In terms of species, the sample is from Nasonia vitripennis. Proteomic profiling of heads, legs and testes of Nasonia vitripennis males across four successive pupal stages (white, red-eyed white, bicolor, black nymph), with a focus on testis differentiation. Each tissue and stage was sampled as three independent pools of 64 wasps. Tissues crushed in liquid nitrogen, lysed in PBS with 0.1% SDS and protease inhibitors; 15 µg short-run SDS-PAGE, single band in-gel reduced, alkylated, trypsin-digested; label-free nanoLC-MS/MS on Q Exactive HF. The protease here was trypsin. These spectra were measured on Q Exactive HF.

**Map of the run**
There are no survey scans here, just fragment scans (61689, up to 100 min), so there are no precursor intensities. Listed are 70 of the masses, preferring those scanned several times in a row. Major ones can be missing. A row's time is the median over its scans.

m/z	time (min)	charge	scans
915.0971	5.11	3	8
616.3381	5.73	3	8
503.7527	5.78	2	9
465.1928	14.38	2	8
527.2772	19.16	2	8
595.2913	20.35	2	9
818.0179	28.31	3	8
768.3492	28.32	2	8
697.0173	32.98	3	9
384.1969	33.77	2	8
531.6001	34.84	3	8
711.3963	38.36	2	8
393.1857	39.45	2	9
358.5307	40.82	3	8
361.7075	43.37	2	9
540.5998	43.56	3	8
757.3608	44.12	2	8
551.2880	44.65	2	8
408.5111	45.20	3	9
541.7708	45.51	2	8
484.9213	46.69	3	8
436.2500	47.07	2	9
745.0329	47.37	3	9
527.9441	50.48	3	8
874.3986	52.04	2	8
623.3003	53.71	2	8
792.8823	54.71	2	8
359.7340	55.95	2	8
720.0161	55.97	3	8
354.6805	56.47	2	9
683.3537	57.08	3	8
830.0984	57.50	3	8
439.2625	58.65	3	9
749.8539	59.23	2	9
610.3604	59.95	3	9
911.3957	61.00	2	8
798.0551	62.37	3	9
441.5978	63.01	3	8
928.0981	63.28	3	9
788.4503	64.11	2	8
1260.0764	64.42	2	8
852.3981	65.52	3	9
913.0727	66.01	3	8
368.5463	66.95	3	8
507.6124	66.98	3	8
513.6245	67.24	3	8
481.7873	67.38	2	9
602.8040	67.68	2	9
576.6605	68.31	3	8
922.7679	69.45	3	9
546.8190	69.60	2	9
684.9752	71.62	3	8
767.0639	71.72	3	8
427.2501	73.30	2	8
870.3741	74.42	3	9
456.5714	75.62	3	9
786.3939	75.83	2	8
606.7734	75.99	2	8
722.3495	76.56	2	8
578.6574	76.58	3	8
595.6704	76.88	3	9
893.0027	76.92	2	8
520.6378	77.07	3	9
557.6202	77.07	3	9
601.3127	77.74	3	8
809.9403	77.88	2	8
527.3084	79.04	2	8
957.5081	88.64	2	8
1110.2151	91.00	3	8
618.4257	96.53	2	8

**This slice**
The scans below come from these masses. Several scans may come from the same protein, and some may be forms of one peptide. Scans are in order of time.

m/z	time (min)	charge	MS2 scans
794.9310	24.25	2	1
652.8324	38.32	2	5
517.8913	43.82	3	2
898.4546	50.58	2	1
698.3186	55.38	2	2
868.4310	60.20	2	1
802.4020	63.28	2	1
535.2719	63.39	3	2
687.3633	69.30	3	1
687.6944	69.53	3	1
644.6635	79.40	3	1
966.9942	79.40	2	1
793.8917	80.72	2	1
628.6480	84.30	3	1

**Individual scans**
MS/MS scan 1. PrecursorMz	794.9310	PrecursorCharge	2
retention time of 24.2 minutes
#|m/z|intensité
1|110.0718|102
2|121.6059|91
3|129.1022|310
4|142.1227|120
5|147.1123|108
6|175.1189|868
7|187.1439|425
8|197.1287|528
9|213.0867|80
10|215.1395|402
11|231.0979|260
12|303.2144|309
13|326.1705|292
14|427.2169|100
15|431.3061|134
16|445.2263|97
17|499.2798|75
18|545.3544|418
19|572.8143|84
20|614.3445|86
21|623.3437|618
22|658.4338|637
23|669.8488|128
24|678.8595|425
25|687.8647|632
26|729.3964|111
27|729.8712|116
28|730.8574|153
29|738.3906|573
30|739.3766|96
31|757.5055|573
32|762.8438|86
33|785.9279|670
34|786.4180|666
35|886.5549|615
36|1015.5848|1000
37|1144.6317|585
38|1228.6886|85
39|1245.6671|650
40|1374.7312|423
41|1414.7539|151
Sequence: LTETEEEVLNKKR [99%]
From: 40S ribosomal protein S8 (100117715, A0A7M7G4N5)
Peaks accounted for: y1 = 175.1189 | y2 = 303.2144 | y3 = 431.3061 | y4 = 545.3544 | y5 = 658.4338 | y6 = 757.5055 | y7 = 886.5549 | y8 = 1015.5848 | y9 = 1144.6317 | y9 2+ = 572.8143 | y10 = 1245.6671 | y10 2+ = 623.3437 | y11 = 1374.7312 | y11 2+ = 687.8647 | y12 2+ = 738.3906 | b2 = 215.1395 | b4 = 445.2263 | b12 = 1414.7539 | y10-H2O 2+ = 614.3445 | y11-H2O 2+ = 678.8595 | y12-H2O 2+ = 729.3964 | y12-NH3 2+ = 729.8712 | b2-H2O = 197.1287 | b3-H2O = 326.1705 | b4-H2O = 427.2169 | a2 = 187.1439 | prec-H2O 2+ = 785.9279 | prec-NH3 2+ = 786.4180 | int. TE-H2O = 213.0867 | int. TE = 231.0979

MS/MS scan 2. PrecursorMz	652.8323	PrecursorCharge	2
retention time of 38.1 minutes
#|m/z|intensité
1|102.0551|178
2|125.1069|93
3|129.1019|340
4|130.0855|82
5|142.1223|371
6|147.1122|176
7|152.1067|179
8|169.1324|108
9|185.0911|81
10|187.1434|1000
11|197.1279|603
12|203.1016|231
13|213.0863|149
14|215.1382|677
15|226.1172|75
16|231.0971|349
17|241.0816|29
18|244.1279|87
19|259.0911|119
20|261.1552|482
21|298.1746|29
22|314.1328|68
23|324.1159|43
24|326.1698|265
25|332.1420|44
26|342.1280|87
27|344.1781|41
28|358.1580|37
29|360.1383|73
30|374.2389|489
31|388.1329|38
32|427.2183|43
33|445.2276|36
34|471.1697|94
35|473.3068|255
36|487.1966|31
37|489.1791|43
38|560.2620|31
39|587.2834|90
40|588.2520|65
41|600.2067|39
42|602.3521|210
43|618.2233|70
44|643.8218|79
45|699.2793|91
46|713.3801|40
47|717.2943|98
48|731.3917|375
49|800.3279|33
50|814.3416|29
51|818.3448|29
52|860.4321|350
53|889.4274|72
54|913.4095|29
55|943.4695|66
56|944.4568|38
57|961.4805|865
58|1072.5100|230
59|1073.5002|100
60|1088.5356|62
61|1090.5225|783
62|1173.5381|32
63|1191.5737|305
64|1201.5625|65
Compared with scan 1, the neutral mass is about 284.20 Da lighter. The peaks in common include that scan's b2 and b4. Shifted by that mass: that scan's y3 to 147.1122 (y1 here), y4 to 261.1552 (y2 here), y5 to 374.2389 (y3 here), y6 to 473.3068 (y4 here), y7 to 602.3521 (y5 here).
Sequence: LTETEEEVLNK [99%]
From: 40S ribosomal protein S8 (100117715, A0A7M7G4N5)
Peaks accounted for: y1 = 147.1122 | y2 = 261.1552 | y3 = 374.2389 | y4 = 473.3068 | y5 = 602.3521 | y6 = 731.3917 | y7 = 860.4321 | y8 = 961.4805 | y9 = 1090.5225 | y10 = 1191.5737 | b2 = 215.1382 | b3 = 344.1781 | b4 = 445.2276 | y1-H2O = 129.1019 | y1-NH3 = 130.0855 | y2-NH3 = 244.1279 | y6-H2O = 713.3801 | y8-H2O = 943.4695 | y8-NH3 = 944.4568 | y9-H2O = 1072.5100 | y9-NH3 = 1073.5002 | y10-H2O 2+ = 587.2834 | b2-H2O = 197.1279 | b3-H2O = 326.1698 | b4-H2O = 427.2183 | b7-H2O = 814.3416 | b8-H2O = 913.4095 | a2 = 187.1434 | prec-H2O 2+ = 643.8218 | int. TE-CO = 203.1016 | int. TE-H2O = 213.0863 | int. TE = 231.0971 | int. EE-H2O = 241.0816 | int. EE = 259.0911 | int. TET-H2O = 314.1328 | int. TET = 332.1420 | int. ETE-H2O = 342.1280 | int. EEV = 358.1580 | int. ETE = 360.1383 | int. EEE = 388.1329 | int. ETEE = 489.1791 | immonium E = 102.0551

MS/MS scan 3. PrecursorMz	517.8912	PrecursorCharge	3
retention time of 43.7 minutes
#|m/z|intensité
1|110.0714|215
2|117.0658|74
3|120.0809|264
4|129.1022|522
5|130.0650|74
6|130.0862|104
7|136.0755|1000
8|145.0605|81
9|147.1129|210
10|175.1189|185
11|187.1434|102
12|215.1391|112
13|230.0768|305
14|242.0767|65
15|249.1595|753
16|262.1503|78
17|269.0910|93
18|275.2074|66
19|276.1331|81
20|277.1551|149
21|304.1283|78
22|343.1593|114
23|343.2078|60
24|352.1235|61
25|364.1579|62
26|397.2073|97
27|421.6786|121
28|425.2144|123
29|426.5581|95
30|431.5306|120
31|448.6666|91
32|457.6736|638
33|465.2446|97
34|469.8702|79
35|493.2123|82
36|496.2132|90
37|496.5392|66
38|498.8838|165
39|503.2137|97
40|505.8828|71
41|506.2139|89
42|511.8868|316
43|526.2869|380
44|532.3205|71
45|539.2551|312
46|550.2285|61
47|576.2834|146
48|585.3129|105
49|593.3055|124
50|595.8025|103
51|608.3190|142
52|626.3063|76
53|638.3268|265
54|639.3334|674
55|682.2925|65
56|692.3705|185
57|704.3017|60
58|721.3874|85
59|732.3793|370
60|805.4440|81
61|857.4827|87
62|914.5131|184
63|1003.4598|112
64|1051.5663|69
Sequence: unassigned

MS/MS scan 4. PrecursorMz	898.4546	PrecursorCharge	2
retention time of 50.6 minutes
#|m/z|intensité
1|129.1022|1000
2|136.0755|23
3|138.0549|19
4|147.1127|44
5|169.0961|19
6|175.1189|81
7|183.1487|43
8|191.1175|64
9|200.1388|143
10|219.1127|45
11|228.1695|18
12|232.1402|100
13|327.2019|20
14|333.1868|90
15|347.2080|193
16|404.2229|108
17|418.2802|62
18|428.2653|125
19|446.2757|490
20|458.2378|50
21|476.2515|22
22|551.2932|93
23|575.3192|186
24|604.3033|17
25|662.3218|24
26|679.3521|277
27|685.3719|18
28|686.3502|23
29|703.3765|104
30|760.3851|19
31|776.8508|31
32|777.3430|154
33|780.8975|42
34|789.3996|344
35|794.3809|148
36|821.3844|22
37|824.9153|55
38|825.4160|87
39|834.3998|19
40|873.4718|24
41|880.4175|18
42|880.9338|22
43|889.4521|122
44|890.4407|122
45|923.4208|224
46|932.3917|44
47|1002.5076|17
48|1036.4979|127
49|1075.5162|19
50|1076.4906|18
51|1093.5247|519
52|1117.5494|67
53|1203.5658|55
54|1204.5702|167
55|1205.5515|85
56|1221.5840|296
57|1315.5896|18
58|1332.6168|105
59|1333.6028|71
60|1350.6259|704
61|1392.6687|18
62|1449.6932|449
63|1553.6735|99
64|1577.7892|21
Sequence: FAKVEQGLEDQFATGR [99%]
From: 40S ribosomal protein S8 (100117715, A0A7M7G4N5)
Peaks accounted for: y1 = 175.1189 | y2 = 232.1402 | y3 = 333.1868 | y4 = 404.2229 | y5 = 551.2932 | y6 = 679.3521 | y7 = 794.3809 | y8 = 923.4208 | y9 = 1036.4979 | y10 = 1093.5247 | y11 = 1221.5840 | y12 = 1350.6259 | y13 = 1449.6932 | y14 = 1577.7892 | y14 2+ = 789.3996 | y15 2+ = 824.9153 | b2 = 219.1127 | b3 = 347.2080 | b4 = 446.2757 | b5 = 575.3192 | b6 = 703.3765 | b10 = 1117.5494 | b12 = 1392.6687 | y6-NH3 = 662.3218 | y7-NH3 = 777.3430 | y10-H2O = 1075.5162 | y10-NH3 = 1076.4906 | y11-H2O = 1203.5658 | y12-H2O = 1332.6168 | y12-NH3 = 1333.6028 | b4-H2O = 428.2653 | b6-H2O = 685.3719 | b6-NH3 = 686.3502 | a2 = 191.1175 | a4 = 418.2802 | prec-H2O 2+ = 889.4521 | int. AK = 200.1388 | int. KV = 228.1695 | y15 2+ isotope = 825.4160

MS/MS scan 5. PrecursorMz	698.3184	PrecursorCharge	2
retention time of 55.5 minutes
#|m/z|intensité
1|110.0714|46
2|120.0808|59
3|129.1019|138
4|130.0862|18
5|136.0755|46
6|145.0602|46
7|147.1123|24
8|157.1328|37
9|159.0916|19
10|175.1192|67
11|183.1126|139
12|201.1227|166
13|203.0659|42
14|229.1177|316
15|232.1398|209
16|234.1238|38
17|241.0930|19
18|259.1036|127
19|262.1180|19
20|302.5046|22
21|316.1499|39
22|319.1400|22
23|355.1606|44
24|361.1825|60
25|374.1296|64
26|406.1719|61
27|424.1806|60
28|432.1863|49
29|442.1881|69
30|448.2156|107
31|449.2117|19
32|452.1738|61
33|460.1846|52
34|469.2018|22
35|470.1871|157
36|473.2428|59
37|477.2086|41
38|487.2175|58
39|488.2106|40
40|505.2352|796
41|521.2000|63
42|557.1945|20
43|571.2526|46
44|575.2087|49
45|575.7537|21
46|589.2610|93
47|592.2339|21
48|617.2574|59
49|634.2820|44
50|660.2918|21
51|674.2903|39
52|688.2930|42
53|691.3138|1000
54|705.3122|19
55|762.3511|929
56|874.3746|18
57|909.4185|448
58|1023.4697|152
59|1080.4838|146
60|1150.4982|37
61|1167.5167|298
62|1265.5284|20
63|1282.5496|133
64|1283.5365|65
Sequence: LDSGNFAWGSEGR [99%]
From: 40S ribosomal protein S8 (100117715, A0A7M7G4N5)
Peaks accounted for: y1 = 175.1192 | y2 = 232.1398 | y3 = 361.1825 | y4 = 448.2156 | y5 = 505.2352 | y6 = 691.3138 | y7 = 762.3511 | y8 = 909.4185 | y9 = 1023.4697 | y10 = 1080.4838 | y11 = 1167.5167 | y12 = 1282.5496 | b2 = 229.1177 | b3 = 316.1499 | b5 = 487.2175 | b6 = 634.2820 | b7 = 705.3122 | y5-NH3 = 488.2106 | y6-NH3 = 674.2903 | y11-NH3 = 1150.4982 | y11-NH3 2+ = 575.7537 | b4-H2O = 355.1606 | b5-H2O = 469.2018 | b5-NH3 = 470.1871 | b6-NH3 = 617.2574 | b7-NH3 = 688.2930 | b8-NH3 = 874.3746 | a2 = 201.1227 | int. SG = 145.0602 | int. DS = 203.0659 | int. NF-CO = 234.1238 | int. SGN-H2O = 241.0930 | int. SGN = 259.1036 | int. NF = 262.1180 | int. GNF = 319.1400 | int. DSGN = 374.1296 | int. SGNF = 406.1719 | int. WGSE = 460.1846 | immonium F = 120.0808 | immonium W = 159.0916

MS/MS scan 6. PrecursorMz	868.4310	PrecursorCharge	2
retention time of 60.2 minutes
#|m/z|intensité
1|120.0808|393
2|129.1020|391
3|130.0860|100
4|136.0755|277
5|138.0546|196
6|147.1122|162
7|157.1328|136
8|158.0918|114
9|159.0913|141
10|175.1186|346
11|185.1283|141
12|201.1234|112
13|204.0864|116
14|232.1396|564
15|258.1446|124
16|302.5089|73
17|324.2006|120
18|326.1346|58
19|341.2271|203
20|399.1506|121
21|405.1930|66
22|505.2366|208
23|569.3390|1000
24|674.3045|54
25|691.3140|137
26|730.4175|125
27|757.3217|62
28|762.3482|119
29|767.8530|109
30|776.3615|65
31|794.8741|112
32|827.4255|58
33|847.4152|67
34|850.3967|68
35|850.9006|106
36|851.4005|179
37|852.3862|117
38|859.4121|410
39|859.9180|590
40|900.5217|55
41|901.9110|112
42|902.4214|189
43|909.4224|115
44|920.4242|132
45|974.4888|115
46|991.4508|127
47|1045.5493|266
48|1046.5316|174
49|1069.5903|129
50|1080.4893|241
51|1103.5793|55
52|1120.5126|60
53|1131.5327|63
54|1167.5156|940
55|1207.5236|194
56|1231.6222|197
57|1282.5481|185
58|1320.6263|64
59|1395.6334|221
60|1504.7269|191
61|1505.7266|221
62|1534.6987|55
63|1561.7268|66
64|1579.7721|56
Relative to scan 5, this peptide measures about 340.23 Da heavier. Shared peaks include that scan's y2, y5, y6, y7, y8, y10, y11 and y12. Moved by the same mass: scan 5's b2 to 569.3390 (b5 here), b5 to 827.4255 (b8 here), b6 to 974.4888 (b9 here), b7 to 1045.5493 (b10 here).
Sequence: ALRLDSGNFAWGSEGR [99%]
From: 40S ribosomal protein S8 (100117715, A0A7M7G4N5)
Peaks accounted for: y1 = 175.1186 | y2 = 232.1396 | y5 = 505.2366 | y6 = 691.3140 | y7 = 762.3482 | y8 = 909.4224 | y10 = 1080.4893 | y11 = 1167.5156 | y12 = 1282.5481 | y13 = 1395.6334 | y14 2+ = 776.3615 | b2 = 185.1283 | b3 = 341.2271 | b5 = 569.3390 | b8 = 827.4255 | b9 = 974.4888 | b10 = 1045.5493 | b11 = 1231.6222 | b14 = 1504.7269 | b15 = 1561.7268 | y1-NH3 = 158.0918 | y14-NH3 = 1534.6987 | y14-NH3 2+ = 767.8530 | b3-NH3 = 324.2006 | a2 = 157.1328 | prec-H2O 2+ = 859.4121 | prec-NH3 2+ = 859.9180 | int. FAW = 405.1930 | immonium F = 120.0808 | immonium W = 159.0913 | b14 isotope = 1505.7266

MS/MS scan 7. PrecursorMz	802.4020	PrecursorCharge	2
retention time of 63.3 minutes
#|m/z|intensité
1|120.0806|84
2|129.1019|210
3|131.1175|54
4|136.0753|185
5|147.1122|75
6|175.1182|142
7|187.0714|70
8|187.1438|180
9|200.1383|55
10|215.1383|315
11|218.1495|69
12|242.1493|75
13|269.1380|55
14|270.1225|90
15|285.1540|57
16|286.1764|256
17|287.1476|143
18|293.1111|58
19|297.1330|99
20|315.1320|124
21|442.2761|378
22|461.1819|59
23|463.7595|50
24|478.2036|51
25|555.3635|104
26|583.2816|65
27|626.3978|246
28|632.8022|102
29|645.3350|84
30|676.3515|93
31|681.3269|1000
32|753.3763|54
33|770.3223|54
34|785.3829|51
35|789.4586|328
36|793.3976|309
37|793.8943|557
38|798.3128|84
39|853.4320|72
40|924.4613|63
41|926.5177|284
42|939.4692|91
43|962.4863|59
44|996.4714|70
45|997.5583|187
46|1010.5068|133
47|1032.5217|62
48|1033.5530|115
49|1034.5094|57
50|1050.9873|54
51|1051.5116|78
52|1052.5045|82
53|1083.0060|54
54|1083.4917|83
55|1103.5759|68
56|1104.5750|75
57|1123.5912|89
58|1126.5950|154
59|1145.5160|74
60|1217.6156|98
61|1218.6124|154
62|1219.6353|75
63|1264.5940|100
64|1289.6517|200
Sequence: QWYEAHYALPLGR [99%]
From: 40S ribosomal protein S8 (100117715, A0A7M7G4N5)
Peaks accounted for: y1 = 175.1182 | y4 = 442.2761 | y5 = 555.3635 | y6 = 626.3978 | y7 = 789.4586 | y8 = 926.5177 | y8 2+ = 463.7595 | y9 = 997.5583 | y10 = 1126.5950 | y11 = 1289.6517 | y11 2+ = 645.3350 | b3 = 478.2036 | b2-H2O = 297.1330 | b3-NH3 = 461.1819 | b6-NH3 = 798.3128 | b9-NH3 = 1145.5160 | a2 = 287.1476 | prec-H2O 2+ = 793.3976 | prec-NH3 2+ = 793.8943 | int. YE = 293.1111 | immonium Y = 136.0753

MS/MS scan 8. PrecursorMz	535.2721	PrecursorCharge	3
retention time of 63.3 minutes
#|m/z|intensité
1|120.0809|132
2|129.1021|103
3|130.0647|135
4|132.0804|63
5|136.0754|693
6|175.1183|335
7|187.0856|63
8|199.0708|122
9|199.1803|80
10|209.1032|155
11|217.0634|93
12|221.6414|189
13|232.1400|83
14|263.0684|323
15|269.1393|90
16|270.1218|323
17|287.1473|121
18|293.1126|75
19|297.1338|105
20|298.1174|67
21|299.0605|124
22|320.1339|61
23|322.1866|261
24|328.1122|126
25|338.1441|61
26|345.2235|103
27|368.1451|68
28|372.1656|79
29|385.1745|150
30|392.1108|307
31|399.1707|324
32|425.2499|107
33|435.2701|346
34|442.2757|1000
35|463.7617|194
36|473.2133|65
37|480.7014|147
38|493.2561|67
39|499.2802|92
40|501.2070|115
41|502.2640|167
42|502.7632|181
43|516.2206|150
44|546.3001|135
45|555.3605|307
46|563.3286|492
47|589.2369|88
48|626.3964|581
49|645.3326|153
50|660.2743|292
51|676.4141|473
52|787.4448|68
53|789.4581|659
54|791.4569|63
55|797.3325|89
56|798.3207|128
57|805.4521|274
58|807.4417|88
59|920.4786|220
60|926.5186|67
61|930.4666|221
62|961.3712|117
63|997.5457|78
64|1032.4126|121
The same neutral mass as scan 7, in a different charge state and at about the same time. Recurring here: scan 7's y4, y5, y6, y7, y8, y8 2+, y9 and y11 2+.
Sequence: QWYEAHYALPLGR [99%]
From: 40S ribosomal protein S8 (100117715, A0A7M7G4N5)
Peaks accounted for: y1 = 175.1183 | y2 = 232.1400 | y3 = 345.2235 | y4 = 442.2757 | y4 2+ = 221.6414 | y5 = 555.3605 | y6 = 626.3964 | y7 = 789.4581 | y8 = 926.5186 | y8 2+ = 463.7617 | y9 = 997.5457 | y9 2+ = 499.2802 | y11 2+ = 645.3326 | y4-NH3 = 425.2499 | b2-H2O = 297.1338 | b2-NH3 = 298.1174 | b4-H2O = 589.2369 | b5-H2O = 660.2743 | b6-H2O = 797.3325 | b6-NH3 = 798.3207 | b6-H2O 2+ = 399.1707 | b7-NH3 = 961.3712 | b7-H2O 2+ = 480.7014 | b8-NH3 = 1032.4126 | b8-H2O 2+ = 516.2206 | a2 = 287.1473 | int. AH = 209.1032 | int. YE = 293.1126 | int. EAH-H2O = 320.1339 | int. EAH = 338.1441 | int. AHY = 372.1656 | int. YEAH = 501.2070 | immonium Y = 136.0754
Probably mixed in: M[+15.9949]DELQLFR, charge 2, m/z 534.26; its peaks: b2 = 263.0684 | y2 = 322.1866 | b3 = 392.1108 | y3 = 435.2701 | y4 = 563.3286 | y5 = 676.4141 | y6 = 805.4521 | y7 = 920.4786

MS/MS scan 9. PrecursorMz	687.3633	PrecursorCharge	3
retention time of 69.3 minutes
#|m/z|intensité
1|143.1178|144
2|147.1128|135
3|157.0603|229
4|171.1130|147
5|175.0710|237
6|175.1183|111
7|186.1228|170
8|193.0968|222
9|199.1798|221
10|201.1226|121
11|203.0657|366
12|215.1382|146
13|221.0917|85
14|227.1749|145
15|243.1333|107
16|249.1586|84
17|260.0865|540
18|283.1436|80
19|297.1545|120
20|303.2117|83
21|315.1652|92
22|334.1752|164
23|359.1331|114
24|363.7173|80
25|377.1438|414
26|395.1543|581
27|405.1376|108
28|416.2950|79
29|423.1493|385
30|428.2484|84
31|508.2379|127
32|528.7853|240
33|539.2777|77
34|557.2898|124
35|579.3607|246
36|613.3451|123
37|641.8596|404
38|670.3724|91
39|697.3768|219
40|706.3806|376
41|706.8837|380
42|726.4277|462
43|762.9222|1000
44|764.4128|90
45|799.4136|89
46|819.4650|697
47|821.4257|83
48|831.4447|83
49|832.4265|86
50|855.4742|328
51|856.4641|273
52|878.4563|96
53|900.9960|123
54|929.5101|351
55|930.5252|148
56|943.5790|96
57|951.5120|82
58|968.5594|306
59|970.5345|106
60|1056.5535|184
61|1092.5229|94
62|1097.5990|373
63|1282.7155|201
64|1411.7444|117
Sequence: SDGYILEGKELEFYLRK [99%]
From: 40S ribosomal protein S8 (100117715, A0A7M7G4N5)
Peaks accounted for: y1 = 147.1128 | y2 = 303.2117 | y3 = 416.2950 | y4 = 579.3607 | y5 = 726.4277 | y5 2+ = 363.7173 | y6 = 855.4742 | y7 = 968.5594 | y8 = 1097.5990 | y9 2+ = 613.3451 | y10 = 1282.7155 | y10 2+ = 641.8596 | y11 = 1411.7444 | y11 2+ = 706.3806 | y12 2+ = 762.9222 | y13 2+ = 819.4650 | y14 2+ = 900.9960 | y15 2+ = 929.5101 | b2 = 203.0657 | b3 = 260.0865 | b4 = 423.1493 | b10 = 1092.5229 | y11-H2O 2+ = 697.3768 | b4-H2O = 405.1376 | a2 = 175.0710 | a4 = 395.1543 | int. GK = 186.1228 | int. GY-CO = 193.0968 | int. IL-CO = 199.1798 | int. LE-CO = 215.1382 | int. GY = 221.0917 | int. IL = 227.1749 | int. LE = 243.1333 | int. EGK-H2O = 297.1545 | int. EGK = 315.1652 | int. GYI = 334.1752 | int. LEGK = 428.2484 | y11 2+ isotope = 706.8837

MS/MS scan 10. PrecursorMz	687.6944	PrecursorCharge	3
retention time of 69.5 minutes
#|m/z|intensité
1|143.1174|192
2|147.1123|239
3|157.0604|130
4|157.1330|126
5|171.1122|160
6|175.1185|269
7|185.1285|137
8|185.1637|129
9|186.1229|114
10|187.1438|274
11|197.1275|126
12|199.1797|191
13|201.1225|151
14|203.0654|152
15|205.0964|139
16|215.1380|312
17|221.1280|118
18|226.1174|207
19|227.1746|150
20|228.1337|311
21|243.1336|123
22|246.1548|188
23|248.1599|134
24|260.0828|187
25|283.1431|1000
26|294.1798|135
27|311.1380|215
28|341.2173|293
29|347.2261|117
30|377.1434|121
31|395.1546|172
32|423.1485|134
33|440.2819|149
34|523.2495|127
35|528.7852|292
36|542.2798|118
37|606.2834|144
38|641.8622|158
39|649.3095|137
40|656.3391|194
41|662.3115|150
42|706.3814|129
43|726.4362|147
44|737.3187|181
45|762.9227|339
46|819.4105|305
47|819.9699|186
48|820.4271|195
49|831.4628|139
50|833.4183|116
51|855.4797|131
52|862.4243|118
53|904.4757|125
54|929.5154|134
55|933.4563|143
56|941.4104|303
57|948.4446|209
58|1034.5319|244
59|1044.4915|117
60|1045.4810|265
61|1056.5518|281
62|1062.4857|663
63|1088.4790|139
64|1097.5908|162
Sequence: SDGYILEGKELEFYLRK selected as M+1 [99%]
From: 40S ribosomal protein S8 (100117715, A0A7M7G4N5)
Peaks accounted for: y1 = 147.1123 | y5 = 726.4362 | y6 = 855.4797 | y8 = 1097.5908 | y10 2+ = 641.8622 | y11 2+ = 706.3814 | y12 2+ = 762.9227 | y15 2+ = 929.5154 | b2 = 203.0654 | b3 = 260.0828 | b4 = 423.1485 | b6 = 649.3095 | a4 = 395.1546

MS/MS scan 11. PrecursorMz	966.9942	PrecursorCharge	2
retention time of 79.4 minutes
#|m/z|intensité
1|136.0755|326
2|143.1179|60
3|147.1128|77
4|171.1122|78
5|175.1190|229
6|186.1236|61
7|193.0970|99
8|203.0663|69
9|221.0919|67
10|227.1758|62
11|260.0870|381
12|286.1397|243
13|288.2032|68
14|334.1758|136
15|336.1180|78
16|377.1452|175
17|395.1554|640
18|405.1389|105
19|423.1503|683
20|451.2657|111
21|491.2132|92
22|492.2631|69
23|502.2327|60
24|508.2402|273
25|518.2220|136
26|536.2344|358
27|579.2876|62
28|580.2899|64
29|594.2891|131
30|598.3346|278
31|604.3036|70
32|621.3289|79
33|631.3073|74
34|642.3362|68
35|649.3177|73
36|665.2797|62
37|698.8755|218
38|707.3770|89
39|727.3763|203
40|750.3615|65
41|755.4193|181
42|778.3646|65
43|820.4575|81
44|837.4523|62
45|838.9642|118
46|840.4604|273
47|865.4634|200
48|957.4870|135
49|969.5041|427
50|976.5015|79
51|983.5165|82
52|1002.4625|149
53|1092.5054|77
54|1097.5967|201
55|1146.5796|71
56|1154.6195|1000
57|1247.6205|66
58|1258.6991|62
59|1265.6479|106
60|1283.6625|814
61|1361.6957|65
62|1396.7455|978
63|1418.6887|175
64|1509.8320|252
Sequence: SDGYILEGKELEFYLR selected as M+1 [99%]
From: 40S ribosomal protein S8 (100117715, A0A7M7G4N5)
Peaks accounted for: y1 = 175.1190 | y2 = 288.2032 | y3 = 451.2657 | y4 = 598.3346 | y5 = 727.3763 | y6 = 840.4604 | y7 = 969.5041 | y8 = 1097.5967 | y9 = 1154.6195 | y10 = 1283.6625 | y10 2+ = 642.3362 | y11 = 1396.7455 | y11 2+ = 698.8755 | y12 = 1509.8320 | y12 2+ = 755.4193 | y14 2+ = 865.4634 | b2 = 203.0663 | b3 = 260.0870 | b4 = 423.1503 | b5 = 536.2344 | b6 = 649.3177 | b7 = 778.3646 | y10-H2O = 1265.6479 | b4-H2O = 405.1389 | b5-H2O = 518.2220 | b6-H2O = 631.3073 | a4 = 395.1554 | a5 = 508.2402 | a7 = 750.3615 | prec-H2O 2+ = 957.4870 | int. GK = 186.1236 | int. GY-CO = 193.0970 | int. GY = 221.0919 | int. IL = 227.1758 | int. GYI = 334.1758 | int. DGY = 336.1180 | immonium Y = 136.0755

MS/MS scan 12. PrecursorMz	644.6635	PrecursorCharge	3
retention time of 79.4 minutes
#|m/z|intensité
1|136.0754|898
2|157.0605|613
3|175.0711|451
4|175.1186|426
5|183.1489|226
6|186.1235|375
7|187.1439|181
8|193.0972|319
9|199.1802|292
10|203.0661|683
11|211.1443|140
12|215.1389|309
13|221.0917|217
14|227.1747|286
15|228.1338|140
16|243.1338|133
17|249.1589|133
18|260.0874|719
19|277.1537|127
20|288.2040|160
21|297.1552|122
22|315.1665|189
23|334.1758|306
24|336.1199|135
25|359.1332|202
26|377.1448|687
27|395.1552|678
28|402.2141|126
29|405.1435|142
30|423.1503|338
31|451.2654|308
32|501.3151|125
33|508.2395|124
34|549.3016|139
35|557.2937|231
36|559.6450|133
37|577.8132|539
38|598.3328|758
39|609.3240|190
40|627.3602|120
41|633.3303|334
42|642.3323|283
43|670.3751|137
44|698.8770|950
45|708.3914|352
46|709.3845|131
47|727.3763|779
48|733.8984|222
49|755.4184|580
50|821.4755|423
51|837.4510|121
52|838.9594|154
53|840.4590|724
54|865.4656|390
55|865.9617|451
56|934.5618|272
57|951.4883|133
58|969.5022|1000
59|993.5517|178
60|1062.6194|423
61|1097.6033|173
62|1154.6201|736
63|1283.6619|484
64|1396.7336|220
Against scan 9, this peptide measures about 128.10 Da lighter. Recurring here: that scan's b2, b3 and b4. Moved by the same mass: that scan's y2 to 175.1186 (y1 here), y3 to 288.2040 (y2 here), y4 to 451.2654 (y3 here), y5 to 598.3328 (y4 here), y6 to 727.3763 (y5 here).
Sequence: SDGYILEGKELEFYLR [99%]
From: 40S ribosomal protein S8 (100117715, A0A7M7G4N5)
Peaks accounted for: y1 = 175.1186 | y2 = 288.2040 | y3 = 451.2654 | y4 = 598.3328 | y5 = 727.3763 | y6 = 840.4590 | y7 = 969.5022 | y8 = 1097.6033 | y8 2+ = 549.3016 | y9 = 1154.6201 | y9 2+ = 577.8132 | y10 = 1283.6619 | y10 2+ = 642.3323 | y11 = 1396.7336 | y11 2+ = 698.8770 | y12 2+ = 755.4184 | y14 2+ = 865.4656 | b2 = 203.0661 | b3 = 260.0874 | b4 = 423.1503 | y7-H2O = 951.4883 | y10-H2O 2+ = 633.3303 | b4-H2O = 405.1435 | a2 = 175.0711 | a4 = 395.1552 | int. GK = 186.1235 | int. GY-CO = 193.0972 | int. IL-CO = 199.1802 | int. LE-CO = 215.1389 | int. GY = 221.0917 | int. IL = 227.1747 | int. LE = 243.1338 | int. YI-CO = 249.1589 | int. YI = 277.1537 | int. EGK-H2O = 297.1552 | int. EGK = 315.1665 | int. GYI = 334.1758 | int. DGY = 336.1199 | immonium Y = 136.0754 | y14 2+ isotope = 865.9617

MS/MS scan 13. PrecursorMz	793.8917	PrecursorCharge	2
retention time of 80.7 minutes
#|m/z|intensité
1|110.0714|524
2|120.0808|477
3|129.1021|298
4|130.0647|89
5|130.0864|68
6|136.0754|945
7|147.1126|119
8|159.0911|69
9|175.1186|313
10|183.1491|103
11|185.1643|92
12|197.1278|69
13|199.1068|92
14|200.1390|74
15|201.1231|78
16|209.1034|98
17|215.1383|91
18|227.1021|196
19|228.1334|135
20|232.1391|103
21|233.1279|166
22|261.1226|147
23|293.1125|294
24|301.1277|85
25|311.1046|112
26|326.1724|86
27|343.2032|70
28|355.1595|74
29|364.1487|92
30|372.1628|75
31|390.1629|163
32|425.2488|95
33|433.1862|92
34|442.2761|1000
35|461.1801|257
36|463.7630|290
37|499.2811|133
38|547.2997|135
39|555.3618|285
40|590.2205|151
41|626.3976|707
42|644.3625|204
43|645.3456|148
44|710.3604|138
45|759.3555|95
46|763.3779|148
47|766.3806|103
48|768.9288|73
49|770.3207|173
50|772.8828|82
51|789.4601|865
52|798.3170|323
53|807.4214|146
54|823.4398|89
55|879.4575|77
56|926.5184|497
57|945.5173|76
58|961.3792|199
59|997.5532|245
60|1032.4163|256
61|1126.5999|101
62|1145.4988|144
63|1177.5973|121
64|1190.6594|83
Against scan 7, the neutral mass is about 17.02 Da lighter. Recurring here: that scan's y4, y5, y6, y7, y8, y8 2+, y9 and y10. Shifted by that mass: scan 7's b3 to 461.1801.
Sequence: [-17.0265]-QWYEAHYALPLGR [99%]
From: 40S ribosomal protein S8 (100117715, A0A7M7G4N5)
Peaks accounted for: y1 = 175.1186 | y2 = 232.1391 | y4 = 442.2761 | y5 = 555.3618 | y6 = 626.3976 | y7 = 789.4601 | y8 = 926.5184 | y8 2+ = 463.7630 | y9 = 997.5532 | y9 2+ = 499.2811 | y10 = 1126.5999 | b3 = 461.1801 | b4 = 590.2205 | b6 = 798.3170 | b7 = 961.3792 | b8 = 1032.4163 | b9 = 1145.4988 | y4-NH3 = 425.2488 | a3 = 433.1862 | a6 = 770.3207 | int. AH = 209.1034 | int. YE = 293.1125 | int. HY = 301.1277 | int. YEA = 364.1487 | int. AHY = 372.1628 | immonium H = 110.0714 | immonium Y = 136.0754 | immonium W = 159.0911

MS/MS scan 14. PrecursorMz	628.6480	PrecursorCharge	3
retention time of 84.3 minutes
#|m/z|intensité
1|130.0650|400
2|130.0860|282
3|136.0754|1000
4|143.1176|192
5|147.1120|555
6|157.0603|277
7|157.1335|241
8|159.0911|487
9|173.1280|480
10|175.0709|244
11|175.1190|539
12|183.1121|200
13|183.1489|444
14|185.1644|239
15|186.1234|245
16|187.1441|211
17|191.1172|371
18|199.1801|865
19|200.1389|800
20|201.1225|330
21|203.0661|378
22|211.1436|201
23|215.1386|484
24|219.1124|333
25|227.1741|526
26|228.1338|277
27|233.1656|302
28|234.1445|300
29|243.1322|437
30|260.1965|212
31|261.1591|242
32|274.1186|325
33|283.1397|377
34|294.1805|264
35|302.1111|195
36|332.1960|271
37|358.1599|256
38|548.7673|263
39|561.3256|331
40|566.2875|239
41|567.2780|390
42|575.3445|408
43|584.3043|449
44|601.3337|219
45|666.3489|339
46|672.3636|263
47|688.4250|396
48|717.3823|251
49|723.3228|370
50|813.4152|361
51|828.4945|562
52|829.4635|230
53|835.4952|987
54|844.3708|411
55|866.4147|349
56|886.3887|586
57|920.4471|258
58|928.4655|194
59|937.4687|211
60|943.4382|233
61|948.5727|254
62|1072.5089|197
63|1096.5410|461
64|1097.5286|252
Sequence: AFILEDVPLYDNAEFK [90%]
From: Selenoprotein M (100113569, A0A7M7G361)
Peaks accounted for: y1 = 147.1120 | y2 = 294.1805 | y6 = 723.3228 | y7 = 886.3887 | y9 2+ = 548.7673 | b2 = 219.1124 | b3 = 332.1960 | y1-NH3 = 130.0860 | a2 = 191.1172 | int. LED = 358.1599 | immonium Y = 136.0754
Probably mixed in: QINVEPANALFLTDVIK, charge 3, m/z 629.02; its peaks: y2 = 260.1965 | b5 = 584.3043 | y6 = 688.4250 | y7 = 835.4952 | b9 = 937.4687 | y8 = 948.5727

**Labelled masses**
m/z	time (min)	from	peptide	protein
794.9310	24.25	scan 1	LTETEEEVLNKKR	40S ribosomal protein S8 (A0A7M7G4N5)
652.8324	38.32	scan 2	LTETEEEVLNK	40S ribosomal protein S8 (A0A7M7G4N5)
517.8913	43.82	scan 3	unknown	-
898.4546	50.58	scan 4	FAKVEQGLEDQFATGR	40S ribosomal protein S8 (A0A7M7G4N5)
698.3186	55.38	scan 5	LDSGNFAWGSEGR	40S ribosomal protein S8 (A0A7M7G4N5)
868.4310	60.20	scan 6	ALRLDSGNFAWGSEGR	40S ribosomal protein S8 (A0A7M7G4N5)
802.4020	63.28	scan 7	QWYEAHYALPLGR	40S ribosomal protein S8 (A0A7M7G4N5)
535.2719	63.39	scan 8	QWYEAHYALPLGR	40S ribosomal protein S8 (A0A7M7G4N5)
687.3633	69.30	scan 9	SDGYILEGKELEFYLRK	40S ribosomal protein S8 (A0A7M7G4N5)
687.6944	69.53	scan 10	SDGYILEGKELEFYLRK selected as M+1	40S ribosomal protein S8 (A0A7M7G4N5)
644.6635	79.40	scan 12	SDGYILEGKELEFYLR	40S ribosomal protein S8 (A0A7M7G4N5)
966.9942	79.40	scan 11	SDGYILEGKELEFYLR selected as M+1	40S ribosomal protein S8 (A0A7M7G4N5)
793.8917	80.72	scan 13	[-17.0265]-QWYEAHYALPLGR	40S ribosomal protein S8 (A0A7M7G4N5)
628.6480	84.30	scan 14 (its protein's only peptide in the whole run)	AFILEDVPLYDNAEFK	Selenoprotein M (A0A7M7G361) (rests on one peptide)

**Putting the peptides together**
- Scans 1, 2, 4, 5, 6, 7, 8, 9, 10, 11, 12 and 13: 8 peptides of 40S ribosomal protein S8 (100117715, A0A7M7G4N5). These scans cover residues 57-72, 111-123, 129-141, 155-170 and 185-201 of its 208 residues.